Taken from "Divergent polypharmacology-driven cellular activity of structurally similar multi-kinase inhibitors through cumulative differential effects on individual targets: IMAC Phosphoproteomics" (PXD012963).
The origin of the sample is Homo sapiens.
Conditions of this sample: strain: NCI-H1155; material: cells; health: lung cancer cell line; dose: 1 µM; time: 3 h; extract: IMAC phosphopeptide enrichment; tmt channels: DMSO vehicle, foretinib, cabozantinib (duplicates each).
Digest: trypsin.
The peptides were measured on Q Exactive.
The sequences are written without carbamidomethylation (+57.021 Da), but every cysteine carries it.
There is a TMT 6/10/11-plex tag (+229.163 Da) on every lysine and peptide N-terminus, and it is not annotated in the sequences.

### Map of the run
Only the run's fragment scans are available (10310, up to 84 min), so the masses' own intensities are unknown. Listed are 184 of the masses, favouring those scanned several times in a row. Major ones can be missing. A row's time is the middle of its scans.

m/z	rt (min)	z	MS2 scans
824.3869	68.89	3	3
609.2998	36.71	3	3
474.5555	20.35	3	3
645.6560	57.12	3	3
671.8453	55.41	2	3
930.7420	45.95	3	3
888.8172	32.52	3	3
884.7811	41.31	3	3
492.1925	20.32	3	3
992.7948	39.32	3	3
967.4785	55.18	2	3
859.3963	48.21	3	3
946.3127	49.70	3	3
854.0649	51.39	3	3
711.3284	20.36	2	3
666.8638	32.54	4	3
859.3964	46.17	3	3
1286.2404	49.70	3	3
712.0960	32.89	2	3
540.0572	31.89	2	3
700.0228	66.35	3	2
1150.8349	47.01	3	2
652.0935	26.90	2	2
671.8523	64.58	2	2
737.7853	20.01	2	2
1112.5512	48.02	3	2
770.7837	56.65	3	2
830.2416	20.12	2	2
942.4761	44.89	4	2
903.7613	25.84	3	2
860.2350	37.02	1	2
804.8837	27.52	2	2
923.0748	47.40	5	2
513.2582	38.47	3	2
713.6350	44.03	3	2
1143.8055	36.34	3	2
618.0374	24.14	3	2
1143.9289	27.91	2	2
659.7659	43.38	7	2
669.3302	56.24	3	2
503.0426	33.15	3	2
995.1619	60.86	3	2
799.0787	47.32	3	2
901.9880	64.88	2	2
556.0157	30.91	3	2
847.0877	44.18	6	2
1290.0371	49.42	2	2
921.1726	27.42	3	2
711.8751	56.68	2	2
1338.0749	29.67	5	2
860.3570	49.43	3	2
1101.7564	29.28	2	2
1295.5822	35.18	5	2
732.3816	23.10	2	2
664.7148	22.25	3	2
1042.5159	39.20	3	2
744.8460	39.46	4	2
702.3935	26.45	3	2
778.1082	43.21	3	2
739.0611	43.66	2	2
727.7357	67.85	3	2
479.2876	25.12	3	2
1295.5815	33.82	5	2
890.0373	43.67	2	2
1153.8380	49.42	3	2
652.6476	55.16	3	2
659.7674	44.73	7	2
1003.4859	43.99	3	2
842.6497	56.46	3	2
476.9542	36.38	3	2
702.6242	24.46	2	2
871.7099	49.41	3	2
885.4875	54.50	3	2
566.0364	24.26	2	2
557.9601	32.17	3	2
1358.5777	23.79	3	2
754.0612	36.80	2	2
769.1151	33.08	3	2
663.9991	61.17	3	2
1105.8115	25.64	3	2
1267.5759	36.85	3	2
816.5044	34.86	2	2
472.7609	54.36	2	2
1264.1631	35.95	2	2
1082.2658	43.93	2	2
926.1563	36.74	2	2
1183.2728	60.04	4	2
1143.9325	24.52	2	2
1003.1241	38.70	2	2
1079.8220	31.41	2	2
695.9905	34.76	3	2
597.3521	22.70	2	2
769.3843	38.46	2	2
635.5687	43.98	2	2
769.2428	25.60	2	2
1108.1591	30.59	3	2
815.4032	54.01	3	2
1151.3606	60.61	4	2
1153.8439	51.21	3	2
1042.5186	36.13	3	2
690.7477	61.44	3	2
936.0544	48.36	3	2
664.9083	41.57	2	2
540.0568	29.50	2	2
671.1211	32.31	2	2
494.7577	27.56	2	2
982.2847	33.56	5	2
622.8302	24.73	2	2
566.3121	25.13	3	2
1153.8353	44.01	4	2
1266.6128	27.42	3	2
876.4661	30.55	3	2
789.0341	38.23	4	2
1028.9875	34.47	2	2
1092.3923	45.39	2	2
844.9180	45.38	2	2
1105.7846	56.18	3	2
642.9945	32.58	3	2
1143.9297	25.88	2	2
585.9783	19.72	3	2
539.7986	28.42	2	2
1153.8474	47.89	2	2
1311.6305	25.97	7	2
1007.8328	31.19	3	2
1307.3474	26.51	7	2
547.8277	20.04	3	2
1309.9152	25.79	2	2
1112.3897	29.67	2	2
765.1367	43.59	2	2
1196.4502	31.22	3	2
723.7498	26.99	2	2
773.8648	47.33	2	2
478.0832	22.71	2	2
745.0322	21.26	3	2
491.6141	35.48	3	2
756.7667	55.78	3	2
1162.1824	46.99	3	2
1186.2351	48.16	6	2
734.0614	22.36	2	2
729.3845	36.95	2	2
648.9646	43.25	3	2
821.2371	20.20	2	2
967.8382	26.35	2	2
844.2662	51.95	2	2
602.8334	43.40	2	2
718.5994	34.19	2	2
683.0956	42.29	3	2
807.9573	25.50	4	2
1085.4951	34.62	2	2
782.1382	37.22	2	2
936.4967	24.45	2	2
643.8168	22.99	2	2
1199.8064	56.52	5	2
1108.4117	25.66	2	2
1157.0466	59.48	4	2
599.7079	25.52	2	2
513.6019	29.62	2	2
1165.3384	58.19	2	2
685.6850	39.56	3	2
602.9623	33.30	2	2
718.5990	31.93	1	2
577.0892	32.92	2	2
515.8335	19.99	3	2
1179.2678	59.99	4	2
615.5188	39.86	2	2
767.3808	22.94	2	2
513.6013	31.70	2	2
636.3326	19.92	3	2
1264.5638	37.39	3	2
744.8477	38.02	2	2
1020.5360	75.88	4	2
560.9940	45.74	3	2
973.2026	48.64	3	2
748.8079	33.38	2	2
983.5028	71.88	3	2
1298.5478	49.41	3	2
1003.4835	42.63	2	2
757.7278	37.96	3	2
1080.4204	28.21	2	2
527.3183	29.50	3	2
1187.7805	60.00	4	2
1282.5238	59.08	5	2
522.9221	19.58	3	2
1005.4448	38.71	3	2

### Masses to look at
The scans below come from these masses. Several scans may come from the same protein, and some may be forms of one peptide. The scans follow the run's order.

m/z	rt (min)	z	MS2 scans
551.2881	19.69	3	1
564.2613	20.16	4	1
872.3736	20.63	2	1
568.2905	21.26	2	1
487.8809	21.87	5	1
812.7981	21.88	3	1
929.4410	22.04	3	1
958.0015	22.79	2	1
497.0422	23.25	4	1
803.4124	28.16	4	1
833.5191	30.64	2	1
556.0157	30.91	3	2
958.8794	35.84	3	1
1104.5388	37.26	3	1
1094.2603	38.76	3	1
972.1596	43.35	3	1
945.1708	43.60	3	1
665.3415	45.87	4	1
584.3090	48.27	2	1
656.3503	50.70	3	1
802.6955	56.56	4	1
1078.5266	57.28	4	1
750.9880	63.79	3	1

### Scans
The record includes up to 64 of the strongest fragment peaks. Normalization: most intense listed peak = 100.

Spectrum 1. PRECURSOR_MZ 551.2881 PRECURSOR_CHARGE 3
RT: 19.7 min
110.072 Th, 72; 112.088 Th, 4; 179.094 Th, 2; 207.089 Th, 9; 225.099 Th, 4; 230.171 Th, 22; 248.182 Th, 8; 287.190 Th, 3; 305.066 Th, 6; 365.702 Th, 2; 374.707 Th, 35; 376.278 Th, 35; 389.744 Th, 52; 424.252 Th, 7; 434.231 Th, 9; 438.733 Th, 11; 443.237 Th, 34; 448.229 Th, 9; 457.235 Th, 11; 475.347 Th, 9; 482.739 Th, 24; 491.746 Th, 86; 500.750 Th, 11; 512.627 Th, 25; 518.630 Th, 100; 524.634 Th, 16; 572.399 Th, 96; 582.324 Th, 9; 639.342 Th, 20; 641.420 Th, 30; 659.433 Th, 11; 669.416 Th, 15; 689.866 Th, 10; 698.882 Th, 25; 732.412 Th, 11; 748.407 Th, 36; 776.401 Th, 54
ID: GHTGGHHS[+79.9663]PVK, probability 0.99
Source protein: Selenocysteine lyase (SCLY, Q96I15)
Marked peaks: y1 +K = 376.278 | y2 +V = 475.347 | y3 +P = 572.399 | y5 2+ +HS[+79.9663] = 438.733 | b1 +G = 287.190 | b2 +H = 424.252 | b4 +TG = 582.324 | b5 +G = 639.342 | b6 +H = 776.401 | b7 2+ +H = 457.235 | y4-H3PO4 = 641.420 | y5-H3PO4 2+ = 389.744 | b7-H2O 2+ = 448.229 | b8-H3PO4 2+ = 491.746 | a6 = 748.407 | parent-H3PO4 3+ = 518.630 | HS[+79.9663] internal = 305.066 | H immonium = 110.072 | whole tag = 230.171

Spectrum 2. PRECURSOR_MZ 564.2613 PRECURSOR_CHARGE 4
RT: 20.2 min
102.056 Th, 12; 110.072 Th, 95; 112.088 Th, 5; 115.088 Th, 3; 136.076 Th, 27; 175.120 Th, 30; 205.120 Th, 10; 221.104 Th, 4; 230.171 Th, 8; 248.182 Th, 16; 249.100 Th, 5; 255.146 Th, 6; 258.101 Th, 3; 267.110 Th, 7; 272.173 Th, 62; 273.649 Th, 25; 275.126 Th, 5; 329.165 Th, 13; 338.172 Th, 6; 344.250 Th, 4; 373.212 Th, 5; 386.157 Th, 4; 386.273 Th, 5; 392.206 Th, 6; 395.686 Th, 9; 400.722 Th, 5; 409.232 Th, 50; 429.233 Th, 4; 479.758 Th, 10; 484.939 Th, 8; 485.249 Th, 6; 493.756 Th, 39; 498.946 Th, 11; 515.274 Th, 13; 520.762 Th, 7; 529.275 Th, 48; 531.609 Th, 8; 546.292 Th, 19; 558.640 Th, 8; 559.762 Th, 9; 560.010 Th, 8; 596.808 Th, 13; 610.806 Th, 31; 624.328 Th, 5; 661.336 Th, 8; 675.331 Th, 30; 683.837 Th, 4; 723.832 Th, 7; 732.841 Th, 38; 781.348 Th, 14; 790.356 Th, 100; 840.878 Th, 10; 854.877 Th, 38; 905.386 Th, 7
ID: RHYNGEAYEDDEHHPR, probability 0.99
Source protein: DnaJ homolog subfamily A member 1 (DNAJA1, P31689)
Marked peaks: y1 +R = 175.120 | y2 +P = 272.173 | y3 +H = 409.232 | y3 2+ = 205.120 | y4 +H = 546.292 | y4 2+ = 273.649 | y5 +E = 675.331 | y5 2+ = 338.172 | y6 +D = 790.356 | y6 2+ = 395.686 | y7 +D = 905.386 | b1 +R = 386.273 | b4 2+ +HYN = 400.722 | b5 2+ +G = 429.233 | b6 2+ +E = 493.756 | b7 2+ +A = 529.275 | b8 2+ +Y = 610.806 | b10 2+ +ED = 732.841 | b12 2+ +DE = 854.877 | y2-NH3 = 255.146 | y3-NH3 = 392.206 | y5-H2O 2+ = 329.165 | b7-NH3 2+ = 520.762 | b10-H2O 2+ = 723.832 | b11-H2O 2+ = 781.348 | parent-H2O 4+ = 559.762 | parent-NH3 4+ = 560.010 | EH-H2O internal = 249.100 | EH internal = 267.110 | HH internal = 275.126 | E immonium = 102.056 | H immonium = 110.072 | R-NH3 immonium = 112.088 | Y immonium = 136.076 | whole tag = 230.171

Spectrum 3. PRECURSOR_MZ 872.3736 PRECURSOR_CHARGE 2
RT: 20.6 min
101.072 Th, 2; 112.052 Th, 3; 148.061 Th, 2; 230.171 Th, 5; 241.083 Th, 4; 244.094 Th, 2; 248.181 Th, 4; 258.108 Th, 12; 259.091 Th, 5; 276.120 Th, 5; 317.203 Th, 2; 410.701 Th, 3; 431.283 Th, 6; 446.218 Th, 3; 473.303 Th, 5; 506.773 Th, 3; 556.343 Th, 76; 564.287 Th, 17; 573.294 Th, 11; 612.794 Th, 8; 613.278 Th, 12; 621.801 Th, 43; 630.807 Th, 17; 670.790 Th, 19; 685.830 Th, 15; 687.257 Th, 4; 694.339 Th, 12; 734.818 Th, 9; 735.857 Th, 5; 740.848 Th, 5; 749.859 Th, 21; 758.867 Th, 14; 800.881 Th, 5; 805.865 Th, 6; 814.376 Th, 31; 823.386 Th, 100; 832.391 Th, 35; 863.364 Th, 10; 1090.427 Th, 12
ID: SRT[+79.9663]PSASNDDQQE, probability 0.90; SRTPSAS[+79.9663]NDDQQE, probability 0.05
Positional isomers that this scan does not fully resolve.
Source protein: Small glutamine-rich tetratricopeptide repeat-containing protein alpha (SGTA, O43765)
Marked peaks (best match): y1 +E = 148.061 | y2 +Q = 276.120 | y10 = 1090.427 | b1 +S = 317.203 | b2 +R = 473.303 | b9 2+ = 613.278 | b10 2+ +D = 670.790 | b11 2+ +Q = 734.818 | y2-H2O = 258.108 | y2-NH3 = 259.091 | b3-H3PO4 = 556.343 | b6-H2O 2+ = 446.218 | b8-H3PO4 2+ = 506.773 | b9-H3PO4 2+ = 564.287 | b10-H3PO4 2+ = 621.801 | b11-H3PO4 2+ = 685.830 | b12-H3PO4 2+ = 749.859 | parent-H3PO4 2+ = 823.386 | parent-H2O 2+ = 863.364 | DQ internal = 244.094 | Q immonium = 101.072 | whole tag = 230.171

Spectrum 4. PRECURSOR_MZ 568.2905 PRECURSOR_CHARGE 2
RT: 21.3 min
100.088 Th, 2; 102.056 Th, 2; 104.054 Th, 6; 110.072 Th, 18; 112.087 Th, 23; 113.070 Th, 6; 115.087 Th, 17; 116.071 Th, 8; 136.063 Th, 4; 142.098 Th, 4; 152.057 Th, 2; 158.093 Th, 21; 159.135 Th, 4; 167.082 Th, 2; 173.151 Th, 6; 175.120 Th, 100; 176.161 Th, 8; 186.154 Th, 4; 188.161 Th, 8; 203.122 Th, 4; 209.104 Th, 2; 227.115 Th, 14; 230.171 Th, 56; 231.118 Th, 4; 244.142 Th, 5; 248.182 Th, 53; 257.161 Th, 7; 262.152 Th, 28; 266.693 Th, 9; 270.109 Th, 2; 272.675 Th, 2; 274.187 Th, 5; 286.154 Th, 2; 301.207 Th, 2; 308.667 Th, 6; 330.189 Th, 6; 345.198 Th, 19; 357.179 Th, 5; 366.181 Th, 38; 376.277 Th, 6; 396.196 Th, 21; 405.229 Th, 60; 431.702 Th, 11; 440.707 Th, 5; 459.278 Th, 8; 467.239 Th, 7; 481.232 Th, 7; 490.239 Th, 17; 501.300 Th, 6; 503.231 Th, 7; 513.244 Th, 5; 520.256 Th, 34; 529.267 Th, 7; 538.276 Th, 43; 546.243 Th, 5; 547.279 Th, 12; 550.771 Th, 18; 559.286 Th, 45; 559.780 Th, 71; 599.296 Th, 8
ID: DRDDMVR, probability 0.95
Source protein: Plasma membrane calcium-transporting ATPase 3 (ATP2B3, Q16720) (or a close relative)
Marked peaks: y1 +R = 175.120 | y2 +V = 274.187 | y3 +M = 405.229 | y4 +D = 520.256 | y6 2+ +RD = 396.196 | b1 +D = 345.198 | b2 +R = 501.300 | b4 2+ +DD = 366.181 | b5 2+ +M = 431.702 | b6 2+ +V = 481.232 | y1-NH3 = 158.093 | y2-NH3 = 257.161 | y4-NH3 = 503.231 | b3-NH3 = 599.296 | b4-H2O 2+ = 357.179 | parent-H2O 2+ = 559.286 | parent-NH3 2+ = 559.780 | MV-CO internal = 203.122 | MV internal = 231.118 | M immonium = 104.054 | R-NH3 immonium = 112.087 | whole tag = 230.171

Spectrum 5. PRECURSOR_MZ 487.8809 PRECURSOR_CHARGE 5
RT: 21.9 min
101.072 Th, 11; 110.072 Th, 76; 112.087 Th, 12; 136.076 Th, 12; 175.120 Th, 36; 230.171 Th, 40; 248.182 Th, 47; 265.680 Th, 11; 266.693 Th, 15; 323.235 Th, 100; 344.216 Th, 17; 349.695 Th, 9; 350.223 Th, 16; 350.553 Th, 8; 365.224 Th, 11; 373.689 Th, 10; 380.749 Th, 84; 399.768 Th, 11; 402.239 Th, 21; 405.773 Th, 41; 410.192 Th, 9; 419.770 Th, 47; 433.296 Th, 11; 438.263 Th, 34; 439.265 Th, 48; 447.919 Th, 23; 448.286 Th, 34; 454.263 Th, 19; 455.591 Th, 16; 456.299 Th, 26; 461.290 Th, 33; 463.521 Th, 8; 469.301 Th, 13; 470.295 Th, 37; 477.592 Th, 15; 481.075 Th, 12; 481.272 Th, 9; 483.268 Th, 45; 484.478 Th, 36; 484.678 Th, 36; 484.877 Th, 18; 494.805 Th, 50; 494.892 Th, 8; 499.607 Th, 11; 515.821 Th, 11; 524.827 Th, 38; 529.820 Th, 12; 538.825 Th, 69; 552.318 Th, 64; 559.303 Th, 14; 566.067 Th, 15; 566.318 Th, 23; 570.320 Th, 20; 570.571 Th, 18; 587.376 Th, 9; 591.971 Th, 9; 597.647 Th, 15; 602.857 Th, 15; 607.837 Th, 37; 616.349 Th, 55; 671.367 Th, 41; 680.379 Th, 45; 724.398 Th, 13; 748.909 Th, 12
ID: KNHTHQQDIDDLKR, probability 0.99
Source protein: Protein max (MAX, P61244)
Marked peaks: y1 +R = 175.120 | y2 2+ +K = 266.693 | y3 2+ +L = 323.235 | y4 2+ +D = 380.749 | y5 2+ +D = 438.263 | y6 2+ +I = 494.805 | y7 2+ +D = 552.318 | y8 2+ +Q = 616.349 | y9 2+ +Q = 680.379 | y10 2+ +H = 748.909 | y10 3+ = 499.607 | b3 2+ +KNH = 419.770 | b4 2+ +T = 470.295 | b5 2+ +H = 538.825 | b6 2+ +Q = 602.857 | b6 3+ = 402.239 | b8 2+ +QD = 724.398 | b8 3+ = 483.268 | b10 3+ +ID = 559.303 | b11 3+ +D = 597.647 | y8-NH3 2+ = 607.837 | y9-H2O 2+ = 671.367 | b4-H2O 2+ = 461.290 | b5-H2O 2+ = 529.820 | parent-NH3 5+ = 484.478 | Q immonium = 101.072 | H immonium = 110.072 | R-NH3 immonium = 112.087 | whole tag = 230.171 | parent-NH3 5+ isotope = 484.678 | parent-NH3 5+ 2nd isotope = 484.877

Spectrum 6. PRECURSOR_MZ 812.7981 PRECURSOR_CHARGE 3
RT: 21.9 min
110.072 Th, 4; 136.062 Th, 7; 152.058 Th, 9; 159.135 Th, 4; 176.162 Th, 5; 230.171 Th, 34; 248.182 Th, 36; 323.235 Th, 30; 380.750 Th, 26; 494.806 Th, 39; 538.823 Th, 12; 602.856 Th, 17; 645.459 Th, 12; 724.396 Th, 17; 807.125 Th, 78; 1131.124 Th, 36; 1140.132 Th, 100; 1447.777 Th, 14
ID: KNHTHQQDIDDLKR selected as M+1, probability 0.90
Source protein: Protein max (MAX, P61244)
Marked peaks: y3 +LKR = 645.459 | y3 2+ = 323.235 | y4 2+ +D = 380.750 | y6 2+ +ID = 494.806 | b5 2+ = 538.823 | b6 2+ +Q = 602.856 | b8 +QD = 1447.777 | b8 2+ = 724.396 | b13 2+ = 1131.124 | H immonium = 110.072 | whole tag = 230.171

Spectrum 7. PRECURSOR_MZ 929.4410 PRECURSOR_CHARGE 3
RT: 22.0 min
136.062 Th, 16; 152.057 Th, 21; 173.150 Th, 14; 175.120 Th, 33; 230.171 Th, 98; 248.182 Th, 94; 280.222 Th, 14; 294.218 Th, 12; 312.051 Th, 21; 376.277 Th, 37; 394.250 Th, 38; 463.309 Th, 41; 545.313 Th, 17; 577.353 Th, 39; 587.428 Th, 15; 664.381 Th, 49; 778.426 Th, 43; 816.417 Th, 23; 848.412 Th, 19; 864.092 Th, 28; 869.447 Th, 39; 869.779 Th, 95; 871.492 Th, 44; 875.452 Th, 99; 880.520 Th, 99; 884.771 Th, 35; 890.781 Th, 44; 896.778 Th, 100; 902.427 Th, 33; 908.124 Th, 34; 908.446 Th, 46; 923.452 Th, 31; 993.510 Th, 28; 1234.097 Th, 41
ID: KMS[+79.9663]GGSTM[+15.9949]SSGGGNTNNSNSK, probability 0.85
Source protein: LIM domain-binding protein 1 (LDB1, Q86U70)
Marked peaks: y1 +K = 376.277 | y2 +S = 463.309 | y3 +N = 577.353 | y4 +S = 664.381 | y5 +N = 778.426 | y7 +TN = 993.510 | b1 +K = 587.428 | b1 2+ = 294.218 | y6-NH3 = 875.452 | b3-H3PO4 2+ = 394.250 | b7-H3PO4 2+ = 545.313 | b14-H3PO4 2+ = 848.412 | parent-H3PO4 3+ = 896.778 | whole tag = 230.171

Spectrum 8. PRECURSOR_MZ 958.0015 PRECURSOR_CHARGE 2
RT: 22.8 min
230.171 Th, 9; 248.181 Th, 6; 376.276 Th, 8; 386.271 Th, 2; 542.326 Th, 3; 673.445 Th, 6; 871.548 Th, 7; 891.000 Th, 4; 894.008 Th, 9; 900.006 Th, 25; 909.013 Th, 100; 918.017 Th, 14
ID: RSS[+79.9663]TSSEPTPTVK, probability 0.25; RS[+79.9663]STSSEPTPTVK, probability 0.25; RSSTSS[+79.9663]EPTPTVK, probability 0.15; RSSTS[+79.9663]SEPTPTVK, probability 0.15
Positional isomers that this scan does not fully resolve.
Source protein: Cytospin-A (SPECC1L, Q69YQ0), if the peptide is right
Marked peaks (best match): y1 +K = 376.276 | y4 +PTV = 673.445 | y6 +PT = 871.548 | b1 +R = 386.271 | b3-H3PO4 = 542.326 | parent-H3PO4 2+ = 909.013 | whole tag = 230.171

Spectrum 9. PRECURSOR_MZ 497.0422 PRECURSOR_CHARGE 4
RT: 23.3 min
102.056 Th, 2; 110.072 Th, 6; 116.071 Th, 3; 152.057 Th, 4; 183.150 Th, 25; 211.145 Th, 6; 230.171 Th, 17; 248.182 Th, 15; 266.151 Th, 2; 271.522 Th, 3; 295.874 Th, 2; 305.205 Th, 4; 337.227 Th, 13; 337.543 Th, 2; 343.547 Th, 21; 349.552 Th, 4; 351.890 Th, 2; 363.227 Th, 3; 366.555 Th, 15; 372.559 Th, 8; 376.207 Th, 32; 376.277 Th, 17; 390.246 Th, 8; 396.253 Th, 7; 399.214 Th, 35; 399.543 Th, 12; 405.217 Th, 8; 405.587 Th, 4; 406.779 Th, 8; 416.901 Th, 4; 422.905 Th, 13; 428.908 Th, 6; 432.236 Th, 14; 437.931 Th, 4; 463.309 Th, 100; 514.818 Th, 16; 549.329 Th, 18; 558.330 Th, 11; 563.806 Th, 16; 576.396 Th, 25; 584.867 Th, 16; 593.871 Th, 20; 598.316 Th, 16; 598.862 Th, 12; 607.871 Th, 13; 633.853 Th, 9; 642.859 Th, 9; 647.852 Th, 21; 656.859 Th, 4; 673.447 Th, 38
ID: RKS[+79.9663]TDSVPISK, probability 0.95
Source protein: Transforming acidic coiled-coil-containing protein 2 (TACC2, O95359)
Marked peaks: y1 +K = 376.277 | y2 +S = 463.309 | y3 +I = 576.396 | y4 +P = 673.447 | y4 2+ = 337.227 | b5 2+ = 563.806 | b5 3+ = 376.207 | b6 3+ +S = 405.217 | b7 2+ +V = 656.859 | b3-H3PO4 2+ = 406.779 | b5-H3PO4 2+ = 514.818 | b6-H3PO4 2+ = 558.330 | b6-H2O 2+ = 598.316 | b7-H3PO4 2+ = 607.871 | b7-H2O 2+ = 647.852 | PI-CO internal = 183.150 | PI internal = 211.145 | whole tag = 230.171

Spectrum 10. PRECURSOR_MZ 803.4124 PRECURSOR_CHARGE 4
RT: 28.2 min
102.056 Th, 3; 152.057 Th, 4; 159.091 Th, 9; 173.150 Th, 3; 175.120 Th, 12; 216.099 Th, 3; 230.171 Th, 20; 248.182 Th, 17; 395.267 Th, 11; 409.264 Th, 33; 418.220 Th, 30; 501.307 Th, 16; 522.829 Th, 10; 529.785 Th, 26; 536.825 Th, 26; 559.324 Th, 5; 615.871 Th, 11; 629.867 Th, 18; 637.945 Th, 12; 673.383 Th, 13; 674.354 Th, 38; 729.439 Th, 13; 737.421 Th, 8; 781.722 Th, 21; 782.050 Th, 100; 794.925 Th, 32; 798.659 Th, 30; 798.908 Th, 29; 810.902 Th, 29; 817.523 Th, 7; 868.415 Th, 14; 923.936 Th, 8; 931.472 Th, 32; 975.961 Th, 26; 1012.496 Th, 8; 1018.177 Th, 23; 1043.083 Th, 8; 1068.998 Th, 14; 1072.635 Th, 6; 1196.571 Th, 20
ID: KTEPSAWSQDTGDANTNGKDWGR selected as M+2, probability 0.90
Source protein: Protein LYRIC (MTDH, Q86UE4)
Marked peaks: y1 +R = 175.120 | y3 +WG = 418.220 | y10 2+ = 674.354 | y13 2+ +TGD = 810.902 | y14 2+ +D = 868.415 | y16 2+ +SQ = 975.961 | y17 2+ +W = 1068.998 | y20 2+ +PSA = 1196.571 | b3 +KTE = 817.523 | b3 2+ = 409.264 | b5 2+ +PS = 501.307 | b6 +A = 1072.635 | b6 2+ = 536.825 | b7 2+ +W = 629.867 | b8 2+ +S = 673.383 | b10 2+ +QD = 794.925 | b13 2+ +TGD = 931.472 | y15-NH3 2+ = 923.936 | parent-NH3 4+ = 798.659 | SQ internal = 216.099 | E immonium = 102.056 | W immonium = 159.091 | whole tag = 230.171 | parent-NH3 4+ isotope = 798.908

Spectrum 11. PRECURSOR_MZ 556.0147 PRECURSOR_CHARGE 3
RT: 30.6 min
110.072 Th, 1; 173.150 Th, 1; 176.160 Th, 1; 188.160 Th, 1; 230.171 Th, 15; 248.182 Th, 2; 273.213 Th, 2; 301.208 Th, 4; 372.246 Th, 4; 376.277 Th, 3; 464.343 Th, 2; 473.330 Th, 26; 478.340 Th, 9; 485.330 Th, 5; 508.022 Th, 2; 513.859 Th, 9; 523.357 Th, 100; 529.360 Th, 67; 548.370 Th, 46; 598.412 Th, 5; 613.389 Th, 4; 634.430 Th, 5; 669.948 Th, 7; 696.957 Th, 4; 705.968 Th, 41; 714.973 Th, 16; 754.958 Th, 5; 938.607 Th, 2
ID: AALLKAS[+79.9663]PK, probability 0.99
Source protein: Large ribosomal subunit protein eL14 (RPL14, P50914)
Marked peaks: y1 +K = 376.277 | y2 +P = 473.330 | b1 +A = 301.208 | b2 +A = 372.246 | b3 +L = 485.330 | b4 +L = 598.412 | b5 2+ +K = 478.340 | b6 2+ +A = 513.859 | y4-H3PO4 = 613.389 | y8-H3PO4 2+ = 634.430 | b7-H3PO4 2+ = 548.370 | a1 = 273.213 | parent-H3PO4 3+ = 523.357 | whole tag = 230.171

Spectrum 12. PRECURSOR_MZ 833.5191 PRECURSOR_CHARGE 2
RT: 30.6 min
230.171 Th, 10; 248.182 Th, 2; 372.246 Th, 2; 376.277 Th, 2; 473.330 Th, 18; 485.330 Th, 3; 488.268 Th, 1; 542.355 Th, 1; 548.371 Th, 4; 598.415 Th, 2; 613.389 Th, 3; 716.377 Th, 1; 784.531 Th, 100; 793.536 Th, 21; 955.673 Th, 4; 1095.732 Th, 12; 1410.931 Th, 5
The same neutral mass as scan 11, at another charge and at about the same time. Recurring here: scan 11's b2, b3, b4, y1 and y2.
ID: AALLKAS[+79.9663]PK, probability 0.99
Source protein: Large ribosomal subunit protein eL14 (RPL14, P50914)
Marked peaks: y1 +K = 376.277 | y2 +P = 473.330 | b2 +AA = 372.246 | b3 +L = 485.330 | b4 +L = 598.415 | b5 +K = 955.673 | y3-H3PO4 = 542.355 | y4-H3PO4 = 613.389 | b7-H3PO4 = 1095.732 | b7-H3PO4 2+ = 548.371 | parent-H3PO4 2+ = 784.531 | whole tag = 230.171

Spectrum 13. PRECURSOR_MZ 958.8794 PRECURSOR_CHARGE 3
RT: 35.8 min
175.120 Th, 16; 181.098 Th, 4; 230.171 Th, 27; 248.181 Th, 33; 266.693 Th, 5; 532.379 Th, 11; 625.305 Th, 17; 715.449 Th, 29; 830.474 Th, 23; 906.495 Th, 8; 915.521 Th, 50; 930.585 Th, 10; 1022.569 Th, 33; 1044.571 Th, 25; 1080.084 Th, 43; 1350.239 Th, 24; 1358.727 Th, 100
ID: TGKGQPSNKEDVDDLVSQLR selected as M+1, probability 0.90
Source protein: Nucleoprotein TPR (TPR, P12270)
Marked peaks: y1 +R = 175.120 | y6 = 715.449 | y7 +D = 830.474 | y9 +VD = 1044.571 | b5 = 930.585 | b11 2+ = 915.521 | b13 2+ +VD = 1022.569 | b14 2+ +D = 1080.084 | b19 2+ = 1350.239 | whole tag = 230.171

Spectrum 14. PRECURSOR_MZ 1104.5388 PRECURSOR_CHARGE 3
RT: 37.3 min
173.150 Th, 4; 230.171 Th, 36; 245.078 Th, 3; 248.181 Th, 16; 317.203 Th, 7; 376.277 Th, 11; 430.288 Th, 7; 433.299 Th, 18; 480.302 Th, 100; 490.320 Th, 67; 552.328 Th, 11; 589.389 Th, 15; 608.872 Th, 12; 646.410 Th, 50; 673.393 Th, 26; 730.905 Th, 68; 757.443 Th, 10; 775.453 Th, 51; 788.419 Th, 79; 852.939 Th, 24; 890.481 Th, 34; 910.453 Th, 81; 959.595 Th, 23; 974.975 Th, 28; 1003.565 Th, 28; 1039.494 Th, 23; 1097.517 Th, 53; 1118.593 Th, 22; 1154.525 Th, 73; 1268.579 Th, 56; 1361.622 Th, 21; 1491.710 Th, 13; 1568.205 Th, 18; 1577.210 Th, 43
ID: SLGKDGSLEDDEDEEDDLDEGVGGK selected as M+1, probability 0.99
Source protein: General transcription factor 3C polypeptide 1 (GTF3C1, Q12789)
Marked peaks: y1 +K = 376.277 | y2 +G = 433.299 | y3 +G = 490.320 | y4 +V = 589.389 | y5 +G = 646.410 | y6 +E = 775.453 | y7 +D = 890.481 | y8 +L = 1003.565 | y9 +D = 1118.593 | y12 +EED = 1491.710 | b1 +S = 317.203 | b2 +L = 430.288 | b5 +GKD = 959.595 | b5 2+ = 480.302 | b7 2+ +GS = 552.328 | b8 2+ +L = 608.872 | b9 2+ +E = 673.393 | b10 2+ +D = 730.905 | b11 2+ +D = 788.419 | b12 2+ +E = 852.939 | b13 2+ +D = 910.453 | b14 2+ +E = 974.975 | b15 2+ +E = 1039.494 | b17 2+ +DD = 1154.525 | b19 2+ +LD = 1268.579 | b21 2+ +EG = 1361.622 | y6-H2O = 757.443 | ED internal = 245.078 | whole tag = 230.171

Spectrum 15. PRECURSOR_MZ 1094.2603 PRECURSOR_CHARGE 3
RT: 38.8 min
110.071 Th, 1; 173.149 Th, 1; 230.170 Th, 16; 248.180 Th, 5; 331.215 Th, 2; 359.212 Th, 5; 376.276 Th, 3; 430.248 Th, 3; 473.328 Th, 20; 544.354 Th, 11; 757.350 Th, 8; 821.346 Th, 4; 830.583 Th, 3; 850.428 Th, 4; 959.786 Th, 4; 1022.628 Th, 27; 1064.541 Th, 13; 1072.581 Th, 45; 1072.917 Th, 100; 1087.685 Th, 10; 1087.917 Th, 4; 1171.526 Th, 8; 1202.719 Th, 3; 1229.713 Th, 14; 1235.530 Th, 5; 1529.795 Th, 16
ID: EAM[+15.9949]EDGEIDGNKVTLDWAKPK selected as M+2, probability 0.90
Source protein: Nucleolin (NCL, P19338)
Marked peaks: y1 +K = 376.276 | y2 +P = 473.328 | y3 +K = 830.583 | y5 +WA = 1087.685 | y5 2+ = 544.354 | y6 +D = 1202.719 | y12 2+ = 1022.628 | y16 2+ = 1229.713 | b1 +E = 359.212 | b2 +A = 430.248 | b5 +M[+15.9949]ED = 821.346 | b9 = 1235.530 | b5-CH4SO = 757.350 | b9-CH4SO = 1171.526 | a1 = 331.215 | parent-NH3 3+ = 1087.917 | whole tag = 230.170

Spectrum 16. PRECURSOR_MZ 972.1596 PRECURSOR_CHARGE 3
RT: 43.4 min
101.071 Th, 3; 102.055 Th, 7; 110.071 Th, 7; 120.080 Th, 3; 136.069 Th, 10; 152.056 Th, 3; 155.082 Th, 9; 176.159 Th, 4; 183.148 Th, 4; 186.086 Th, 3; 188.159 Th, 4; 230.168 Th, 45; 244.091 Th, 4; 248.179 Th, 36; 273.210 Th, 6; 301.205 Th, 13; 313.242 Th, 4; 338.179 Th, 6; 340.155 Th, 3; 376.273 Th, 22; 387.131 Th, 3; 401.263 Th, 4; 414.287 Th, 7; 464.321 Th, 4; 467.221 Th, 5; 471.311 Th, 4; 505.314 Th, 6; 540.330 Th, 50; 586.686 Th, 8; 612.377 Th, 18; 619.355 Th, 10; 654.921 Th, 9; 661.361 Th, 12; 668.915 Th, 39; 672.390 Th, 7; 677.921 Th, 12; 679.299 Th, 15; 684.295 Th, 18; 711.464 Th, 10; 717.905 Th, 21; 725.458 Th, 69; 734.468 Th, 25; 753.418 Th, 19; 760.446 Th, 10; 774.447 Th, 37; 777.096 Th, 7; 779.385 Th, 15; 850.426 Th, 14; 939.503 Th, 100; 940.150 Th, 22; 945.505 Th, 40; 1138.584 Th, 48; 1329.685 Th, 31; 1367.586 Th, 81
ID: ALGS[+79.9663]PTKQLLPCEMACNEK, probability 0.98
Source protein: N-acetylneuraminate-9-phosphate synthase (NANS, Q9NR45)
Marked peaks: y1 +K = 376.273 | y2 +E = 505.314 | y3 +N = 619.355 | y4 +C = 779.385 | y5 +A = 850.426 | y9 = 1367.586 | y9 2+ = 684.295 | b1 +A = 301.205 | b2 +L = 414.287 | b3 +G = 471.311 | b8 2+ = 661.361 | b9 2+ +L = 717.905 | b10 2+ +L = 774.447 | b4-H3PO4 = 540.330 | b8-H3PO4 2+ = 612.377 | b9-H3PO4 2+ = 668.915 | b10-H3PO4 2+ = 725.458 | a1 = 273.210 | parent-H3PO4 3+ = 939.503 | NE internal = 244.091 | PCE internal = 387.131 | Q immonium = 101.071 | E immonium = 102.055 | whole tag = 230.168

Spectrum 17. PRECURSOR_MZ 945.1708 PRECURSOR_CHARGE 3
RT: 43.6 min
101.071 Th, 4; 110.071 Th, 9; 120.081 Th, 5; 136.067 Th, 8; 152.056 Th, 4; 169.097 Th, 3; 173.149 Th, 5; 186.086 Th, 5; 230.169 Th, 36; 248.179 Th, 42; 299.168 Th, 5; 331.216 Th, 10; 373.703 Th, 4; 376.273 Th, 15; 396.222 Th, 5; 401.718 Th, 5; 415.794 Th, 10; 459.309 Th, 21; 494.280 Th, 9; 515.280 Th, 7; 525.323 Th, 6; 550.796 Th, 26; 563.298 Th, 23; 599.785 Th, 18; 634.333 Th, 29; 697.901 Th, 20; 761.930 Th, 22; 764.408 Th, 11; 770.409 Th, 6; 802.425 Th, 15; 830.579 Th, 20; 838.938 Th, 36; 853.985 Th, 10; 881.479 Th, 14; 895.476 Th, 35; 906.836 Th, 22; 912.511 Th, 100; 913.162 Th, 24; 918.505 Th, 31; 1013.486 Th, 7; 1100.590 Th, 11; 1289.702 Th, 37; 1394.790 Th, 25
ID: TYS[+79.9663]APAINAIQGGSFESPKK, probability 0.99
Source protein: Oxysterol-binding protein-related protein 3 (OSBPL3, Q9H4L5)
Marked peaks: y1 +K = 376.273 | y3 +PK = 830.579 | y3 2+ = 415.794 | y4 2+ +S = 459.309 | y9 = 1394.790 | y9 2+ = 697.901 | y10 2+ +Q = 761.930 | y12 2+ +AI = 853.985 | b1 +T = 331.216 | b2 +Y = 494.280 | b7 = 1013.486 | b3-H3PO4 = 563.298 | b4-H3PO4 = 634.333 | b6-H3PO4 = 802.425 | b9-H3PO4 = 1100.590 | parent-H3PO4 3+ = 912.511 | AP internal = 169.097 | NA internal = 186.086 | AIN internal = 299.168 | PAIN internal = 396.222 | Q immonium = 101.071 | F immonium = 120.081 | whole tag = 230.169

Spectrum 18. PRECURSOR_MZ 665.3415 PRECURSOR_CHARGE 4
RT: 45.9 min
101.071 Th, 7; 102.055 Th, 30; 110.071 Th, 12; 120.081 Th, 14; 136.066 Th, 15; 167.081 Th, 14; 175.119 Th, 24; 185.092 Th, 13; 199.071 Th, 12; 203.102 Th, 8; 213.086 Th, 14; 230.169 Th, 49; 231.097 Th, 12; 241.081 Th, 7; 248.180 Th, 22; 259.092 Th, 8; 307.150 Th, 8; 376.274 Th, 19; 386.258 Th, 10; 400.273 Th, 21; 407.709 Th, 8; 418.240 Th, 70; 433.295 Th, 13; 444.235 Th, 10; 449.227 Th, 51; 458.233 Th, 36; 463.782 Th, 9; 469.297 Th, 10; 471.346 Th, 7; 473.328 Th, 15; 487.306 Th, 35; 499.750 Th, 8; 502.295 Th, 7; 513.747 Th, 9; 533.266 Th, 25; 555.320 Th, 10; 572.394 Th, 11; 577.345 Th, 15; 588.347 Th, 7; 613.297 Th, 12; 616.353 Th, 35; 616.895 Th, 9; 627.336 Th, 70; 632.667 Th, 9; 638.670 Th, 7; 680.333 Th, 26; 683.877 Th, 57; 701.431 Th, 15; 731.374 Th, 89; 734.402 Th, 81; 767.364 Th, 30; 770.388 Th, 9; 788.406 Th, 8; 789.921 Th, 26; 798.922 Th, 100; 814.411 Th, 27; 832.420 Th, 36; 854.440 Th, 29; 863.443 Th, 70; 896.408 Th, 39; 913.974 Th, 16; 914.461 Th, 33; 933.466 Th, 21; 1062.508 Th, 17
ID: GLSEDTTEETLKESFDGSVR, probability 0.99
Source protein: Nucleolin (NCL, P19338)
Marked peaks: y1 +R = 175.119 | y4 +GSV = 418.240 | y5 +D = 533.266 | y6 +F = 680.333 | y7 +S = 767.364 | y8 +E = 896.408 | y9 2+ +K = 627.336 | y10 2+ +L = 683.877 | y11 2+ +T = 734.402 | y12 2+ +E = 798.922 | y13 2+ +E = 863.443 | y14 2+ +T = 913.974 | b2 +GL = 400.273 | b3 +S = 487.306 | b4 +E = 616.353 | b5 +D = 731.374 | b6 +T = 832.420 | b7 +T = 933.466 | b8 +E = 1062.508 | y12-H2O 2+ = 789.921 | y13-H2O 2+ = 854.440 | b3-H2O = 469.297 | b6-H2O = 814.411 | TT-H2O internal = 185.092 | TT internal = 203.102 | TE-H2O internal = 213.086 | TE internal = 231.097 | EE-H2O internal = 241.081 | EE internal = 259.092 | LK internal = 471.346 | TLK internal = 572.394 | E immonium = 102.055 | F immonium = 120.081 | whole tag = 230.169

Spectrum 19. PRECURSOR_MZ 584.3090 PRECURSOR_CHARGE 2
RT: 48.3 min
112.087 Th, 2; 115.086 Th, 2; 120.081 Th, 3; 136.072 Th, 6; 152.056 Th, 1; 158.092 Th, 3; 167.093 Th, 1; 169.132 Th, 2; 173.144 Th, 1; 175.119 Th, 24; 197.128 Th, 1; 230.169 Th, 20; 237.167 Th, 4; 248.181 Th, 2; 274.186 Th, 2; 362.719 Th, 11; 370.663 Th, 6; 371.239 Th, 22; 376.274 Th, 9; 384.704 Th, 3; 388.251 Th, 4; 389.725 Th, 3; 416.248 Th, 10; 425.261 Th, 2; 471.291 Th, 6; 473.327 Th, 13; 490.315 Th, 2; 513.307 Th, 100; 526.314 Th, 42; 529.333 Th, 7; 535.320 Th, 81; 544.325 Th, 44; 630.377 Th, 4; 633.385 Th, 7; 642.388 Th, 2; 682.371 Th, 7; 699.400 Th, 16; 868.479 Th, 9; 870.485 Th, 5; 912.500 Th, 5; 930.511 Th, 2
ID: WLTS[+79.9663]PVR, probability 0.98
Source protein: Kalirin (KALRN, O60229) (or a close relative)
Marked peaks: y1 +R = 175.119 | y2 +V = 274.186 | y3 +P = 371.239 | b1 +W = 416.248 | b2 +L = 529.333 | b3 +T = 630.377 | y1-NH3 = 158.092 | b4-H3PO4 = 699.400 | a1 = 388.251 | parent-H3PO4 2+ = 535.320 | R-NH3 immonium = 112.087 | whole tag = 230.169

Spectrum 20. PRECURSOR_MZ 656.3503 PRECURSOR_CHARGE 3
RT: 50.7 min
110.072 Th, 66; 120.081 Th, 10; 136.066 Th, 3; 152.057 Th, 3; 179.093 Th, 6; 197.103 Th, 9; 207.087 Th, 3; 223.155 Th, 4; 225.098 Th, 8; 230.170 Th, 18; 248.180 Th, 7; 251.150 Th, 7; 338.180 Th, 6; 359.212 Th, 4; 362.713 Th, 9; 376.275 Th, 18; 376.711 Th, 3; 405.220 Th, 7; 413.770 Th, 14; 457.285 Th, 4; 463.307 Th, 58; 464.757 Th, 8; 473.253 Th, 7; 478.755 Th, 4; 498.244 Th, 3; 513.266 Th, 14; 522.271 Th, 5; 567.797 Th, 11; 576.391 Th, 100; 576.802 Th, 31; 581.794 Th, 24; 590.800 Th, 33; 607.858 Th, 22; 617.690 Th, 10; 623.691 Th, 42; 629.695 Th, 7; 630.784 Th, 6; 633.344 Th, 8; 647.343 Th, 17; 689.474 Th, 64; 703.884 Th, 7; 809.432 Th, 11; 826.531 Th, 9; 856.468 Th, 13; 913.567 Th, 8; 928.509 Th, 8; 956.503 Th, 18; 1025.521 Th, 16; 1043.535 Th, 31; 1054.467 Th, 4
ID: ENLS[+79.9663]PGFSHLLSK, probability 0.99
Source protein: M-phase phosphoprotein 9 (MPHOSPH9, Q99550)
Marked peaks: y1 +K = 376.275 | y2 +S = 463.307 | y3 +L = 576.391 | y4 +L = 689.474 | y5 +H = 826.531 | y5 2+ = 413.770 | y6 +S = 913.567 | y6 2+ = 457.285 | y9 2+ +PGF = 607.858 | b1 +E = 359.212 | b2 +N = 473.253 | b6-H3PO4 = 809.432 | b7-H3PO4 = 956.503 | b8-H3PO4 = 1043.535 | b9-H3PO4 2+ = 590.800 | b9-H2O 2+ = 630.784 | b10-H3PO4 2+ = 647.343 | b11-H3PO4 2+ = 703.884 | parent-H3PO4 3+ = 623.691 | SH-CO internal = 197.103 | SH-H2O internal = 207.087 | HL-CO internal = 223.155 | SH internal = 225.098 | HL internal = 251.150 | SHL internal = 338.180 | H immonium = 110.072 | F immonium = 120.081 | whole tag = 230.170

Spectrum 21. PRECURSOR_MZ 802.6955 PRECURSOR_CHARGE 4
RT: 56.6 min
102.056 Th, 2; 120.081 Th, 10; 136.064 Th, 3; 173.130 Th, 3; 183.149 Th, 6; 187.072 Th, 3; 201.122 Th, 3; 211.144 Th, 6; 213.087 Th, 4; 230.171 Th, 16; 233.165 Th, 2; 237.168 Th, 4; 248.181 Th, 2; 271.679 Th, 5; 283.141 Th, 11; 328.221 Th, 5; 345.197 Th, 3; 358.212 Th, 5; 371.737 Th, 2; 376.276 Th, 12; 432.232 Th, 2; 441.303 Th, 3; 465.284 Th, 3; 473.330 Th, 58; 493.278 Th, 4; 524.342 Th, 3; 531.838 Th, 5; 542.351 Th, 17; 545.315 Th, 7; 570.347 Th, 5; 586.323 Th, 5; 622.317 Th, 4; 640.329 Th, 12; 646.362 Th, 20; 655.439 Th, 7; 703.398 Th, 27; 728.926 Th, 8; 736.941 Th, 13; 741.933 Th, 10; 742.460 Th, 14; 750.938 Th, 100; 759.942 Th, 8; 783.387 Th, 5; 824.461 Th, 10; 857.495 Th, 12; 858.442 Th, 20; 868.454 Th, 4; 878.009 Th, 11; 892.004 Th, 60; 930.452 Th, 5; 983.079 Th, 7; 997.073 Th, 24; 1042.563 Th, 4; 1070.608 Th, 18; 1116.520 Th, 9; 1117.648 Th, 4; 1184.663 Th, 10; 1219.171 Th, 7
ID: DSITPDIATKPGQPLFLDSIS[+79.9663]PK, probability 0.99
Source protein: Zinc finger protein 800 (ZNF800, Q2TB10)
Marked peaks: y1 +K = 376.276 | y2 +P = 473.330 | y2 2+ = 237.168 | y3 +S[+79.9663] = 640.329 | b1 +D = 345.197 | b2 +S = 432.232 | b3 +I = 545.315 | b4 +T = 646.362 | b6 +PD = 858.442 | b8 +IA = 1042.563 | b10 2+ +TK = 750.938 | b13 2+ +PGQ = 892.004 | b15 2+ +PL = 997.073 | b16 2+ +F = 1070.608 | b18 2+ +LD = 1184.663 | y3-H3PO4 = 542.351 | y3-H2O = 622.317 | y3-H3PO4 2+ = 271.679 | y4-H3PO4 = 655.439 | y4-H3PO4 2+ = 328.221 | y5-H3PO4 = 742.460 | y5-H3PO4 2+ = 371.737 | y6-H3PO4 = 857.495 | y8-H3PO4 = 1117.648 | b10-H2O 2+ = 741.933 | b19-H2O 2+ = 1219.171 | SI-CO internal = 173.130 | PL-CO internal = 183.149 | SI internal = 201.122 | PL internal = 211.144 | PD internal = 213.087 | PGQ internal = 283.141 | PLF internal = 358.212 | PGQPL internal = 493.278 | PLFLD internal = 586.323 | F immonium = 120.081 | whole tag = 230.171

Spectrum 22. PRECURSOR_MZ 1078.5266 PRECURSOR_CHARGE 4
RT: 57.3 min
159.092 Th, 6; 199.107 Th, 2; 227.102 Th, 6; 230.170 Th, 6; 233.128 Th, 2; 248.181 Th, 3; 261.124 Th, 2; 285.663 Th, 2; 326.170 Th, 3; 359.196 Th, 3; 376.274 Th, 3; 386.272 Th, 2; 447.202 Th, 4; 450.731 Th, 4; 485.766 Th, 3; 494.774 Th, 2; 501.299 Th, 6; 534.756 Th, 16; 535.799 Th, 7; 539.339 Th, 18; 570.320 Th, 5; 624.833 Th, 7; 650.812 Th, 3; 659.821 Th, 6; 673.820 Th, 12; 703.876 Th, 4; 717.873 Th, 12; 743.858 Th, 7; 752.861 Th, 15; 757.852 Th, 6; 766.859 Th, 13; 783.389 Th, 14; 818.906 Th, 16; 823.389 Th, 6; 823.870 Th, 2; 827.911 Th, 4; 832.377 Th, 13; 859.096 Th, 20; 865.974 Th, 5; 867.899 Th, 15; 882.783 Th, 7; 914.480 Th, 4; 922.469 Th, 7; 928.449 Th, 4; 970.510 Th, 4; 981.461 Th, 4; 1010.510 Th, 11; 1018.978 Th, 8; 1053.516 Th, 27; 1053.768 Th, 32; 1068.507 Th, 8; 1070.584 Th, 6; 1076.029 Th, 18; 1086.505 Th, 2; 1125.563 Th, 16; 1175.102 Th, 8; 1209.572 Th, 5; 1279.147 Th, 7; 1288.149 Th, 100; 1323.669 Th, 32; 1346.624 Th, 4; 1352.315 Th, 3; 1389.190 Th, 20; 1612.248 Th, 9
ID: RDS[+79.9663]FIGTPYWMAPEVVMCETSKDRPYDYK selected as M+2, probability 0.99
Source protein: STE20-like serine/threonine-protein kinase (SLK, Q9H2G2)
Marked peaks: y1 +K = 376.274 | y2 +Y = 539.339 | y5 +PYD = 914.480 | y6 +R = 1070.584 | y6 2+ = 535.799 | y10 2+ = 865.974 | y12 2+ +CE = 1010.510 | y13 2+ +M = 1076.029 | y14 2+ +V = 1125.563 | y15 2+ +V = 1175.102 | y17 2+ +PE = 1288.149 | y17 3+ = 859.096 | y18 2+ +A = 1323.669 | y18 3+ = 882.783 | y19 2+ +M = 1389.190 | b1 +R = 386.272 | b2 +D = 501.299 | b5 +S[+79.9663]FI = 928.449 | b7 +GT = 1086.505 | b9 +PY = 1346.624 | b9 2+ = 673.820 | b10 2+ +W = 766.859 | b11 2+ +M = 832.377 | b12 2+ +A = 867.899 | y17-H2O 2+ = 1279.147 | b3-H3PO4 = 570.320 | b3-H3PO4 2+ = 285.663 | b4-H3PO4 2+ = 359.196 | b7-H2O = 1068.507 | b7-H3PO4 2+ = 494.774 | b7-H2O 2+ = 534.756 | b9-H3PO4 2+ = 624.833 | b10-H3PO4 2+ = 717.873 | b10-H2O 2+ = 757.852 | b11-H3PO4 2+ = 783.389 | b11-NH3 2+ = 823.870 | b12-H3PO4 2+ = 818.906 | parent-H3PO4 4+ = 1053.516 | TP internal = 199.107 | PE internal = 227.102 | PY-CO internal = 233.128 | PY internal = 261.124 | PEV internal = 326.170 | PYW internal = 447.202 | W immonium = 159.092 | whole tag = 230.170 | parent-H3PO4 4+ isotope = 1053.768

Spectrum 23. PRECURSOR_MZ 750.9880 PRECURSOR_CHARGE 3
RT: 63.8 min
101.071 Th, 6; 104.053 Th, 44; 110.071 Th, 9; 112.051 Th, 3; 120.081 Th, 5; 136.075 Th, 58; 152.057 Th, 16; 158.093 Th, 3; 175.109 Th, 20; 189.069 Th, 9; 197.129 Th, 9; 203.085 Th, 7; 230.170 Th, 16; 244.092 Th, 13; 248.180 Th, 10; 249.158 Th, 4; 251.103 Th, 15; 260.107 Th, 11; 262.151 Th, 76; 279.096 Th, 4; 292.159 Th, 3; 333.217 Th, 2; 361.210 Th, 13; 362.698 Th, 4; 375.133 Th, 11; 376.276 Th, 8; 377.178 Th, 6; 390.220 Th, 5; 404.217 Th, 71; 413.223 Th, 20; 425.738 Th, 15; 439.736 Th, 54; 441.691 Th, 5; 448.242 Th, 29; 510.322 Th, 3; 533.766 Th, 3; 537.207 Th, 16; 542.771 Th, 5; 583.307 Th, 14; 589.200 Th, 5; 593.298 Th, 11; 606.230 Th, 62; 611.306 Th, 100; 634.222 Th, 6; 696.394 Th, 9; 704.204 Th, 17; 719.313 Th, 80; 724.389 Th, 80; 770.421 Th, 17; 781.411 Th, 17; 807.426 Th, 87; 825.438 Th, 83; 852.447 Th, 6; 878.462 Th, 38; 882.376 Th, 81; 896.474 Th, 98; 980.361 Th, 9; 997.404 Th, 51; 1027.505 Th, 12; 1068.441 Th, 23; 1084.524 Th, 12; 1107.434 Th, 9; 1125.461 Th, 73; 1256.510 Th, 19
ID: MSYLTAMGADYLS[+79.9663]CDSR selected as M+1, probability 0.99
Source protein: Tight junction protein 2 (TJP2, Q9UDY2)
Marked peaks: y2 +SR = 262.151 | y3 +D = 377.178 | y4 +C = 537.207 | y5 +S[+79.9663] = 704.204 | y7 +YL = 980.361 | b1 +M = 361.210 | b2 +S = 448.242 | b3 +Y = 611.306 | b4 +L = 724.389 | b5 +T = 825.438 | b6 +A = 896.474 | y1-NH3 = 158.093 | y5-H3PO4 = 606.230 | y6-H3PO4 = 719.313 | y7-H3PO4 = 882.376 | y7-H3PO4 2+ = 441.691 | y8-H3PO4 = 997.404 | y9-H3PO4 = 1068.441 | y10-H3PO4 = 1125.461 | y11-H3PO4 = 1256.510 | b3-H2O = 593.298 | b5-H2O = 807.426 | b6-H2O = 878.462 | a1 = 333.217 | a3 = 583.307 | a4 = 696.394 | MG internal = 189.069 | AM internal = 203.085 | GAD internal = 244.092 | SY internal = 251.103 | AMG internal = 260.107 | DY internal = 279.096 | MGAD internal = 375.133 | M immonium = 104.053 | Y immonium = 136.075 | whole tag = 230.170

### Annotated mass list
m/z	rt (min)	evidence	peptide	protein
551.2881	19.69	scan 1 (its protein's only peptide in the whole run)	GHTGGHHS[+79.9663]PVK	SCLY (rests on one peptide)
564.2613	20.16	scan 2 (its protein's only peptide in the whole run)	RHYNGEAYEDDEHHPR	DNAJA1 (rests on one peptide)
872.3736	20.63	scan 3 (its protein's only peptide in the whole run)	SRT[+79.9663]PSASNDDQQE (site uncertain)	SGTA (rests on one peptide)
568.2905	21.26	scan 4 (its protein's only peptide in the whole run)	DRDDMVR	ATP2B3 (or a close relative) (rests on one peptide)
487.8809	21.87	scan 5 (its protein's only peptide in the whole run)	KNHTHQQDIDDLKR	MAX (rests on one peptide)
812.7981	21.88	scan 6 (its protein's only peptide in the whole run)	KNHTHQQDIDDLKR selected as M+1	MAX (rests on one peptide)
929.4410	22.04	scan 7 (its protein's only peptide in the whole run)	KMS[+79.9663]GGSTM[+15.9949]SSGGGNTNNSNSK	LDB1 (rests on one peptide)
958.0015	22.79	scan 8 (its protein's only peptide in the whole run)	RSS[+79.9663]TSSEPTPTVK (only a guess)	SPECC1L, if the peptide is right (rests on one peptide)
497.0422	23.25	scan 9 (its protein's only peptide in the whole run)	RKS[+79.9663]TDSVPISK	TACC2 (rests on one peptide)
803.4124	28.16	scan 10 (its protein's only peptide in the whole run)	KTEPSAWSQDTGDANTNGKDWGR selected as M+2	MTDH (rests on one peptide)
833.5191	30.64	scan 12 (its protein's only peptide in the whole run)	AALLKAS[+79.9663]PK	RPL14 (rests on one peptide)
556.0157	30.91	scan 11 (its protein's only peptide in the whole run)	AALLKAS[+79.9663]PK	RPL14 (rests on one peptide)
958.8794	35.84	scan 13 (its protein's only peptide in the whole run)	TGKGQPSNKEDVDDLVSQLR selected as M+1	TPR (rests on one peptide)
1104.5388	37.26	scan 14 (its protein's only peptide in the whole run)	SLGKDGSLEDDEDEEDDLDEGVGGK selected as M+1	GTF3C1 (rests on one peptide)
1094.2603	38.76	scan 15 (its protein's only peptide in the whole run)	EAM[+15.9949]EDGEIDGNKVTLDWAKPK selected as M+2	NCL (rests on one peptide)
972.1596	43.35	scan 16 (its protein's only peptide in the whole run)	ALGS[+79.9663]PTKQLLPCEMACNEK	NANS (rests on one peptide)
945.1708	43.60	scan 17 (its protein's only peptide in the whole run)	TYS[+79.9663]APAINAIQGGSFESPKK	OSBPL3 (rests on one peptide)
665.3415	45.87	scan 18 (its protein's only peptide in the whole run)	GLSEDTTEETLKESFDGSVR	NCL (rests on one peptide)
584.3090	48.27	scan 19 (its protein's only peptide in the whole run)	WLTS[+79.9663]PVR	KALRN (or a close relative) (rests on one peptide)
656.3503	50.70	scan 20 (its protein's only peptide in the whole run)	ENLS[+79.9663]PGFSHLLSK	MPHOSPH9 (rests on one peptide)
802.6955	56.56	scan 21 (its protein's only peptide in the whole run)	DSITPDIATKPGQPLFLDSIS[+79.9663]PK	ZNF800 (rests on one peptide)
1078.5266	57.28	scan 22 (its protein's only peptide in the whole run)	RDS[+79.9663]FIGTPYWMAPEVVMCETSKDRPYDYK selected as M+2	SLK (rests on one peptide)
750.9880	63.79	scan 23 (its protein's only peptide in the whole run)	MSYLTAMGADYLS[+79.9663]CDSR selected as M+1	TJP2 (rests on one peptide)

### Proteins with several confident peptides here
- Scans 15 and 18: 2 peptides of Nucleolin (NCL, P19338). These scans cover residues 578-597 and 628-648 of its 710 residues.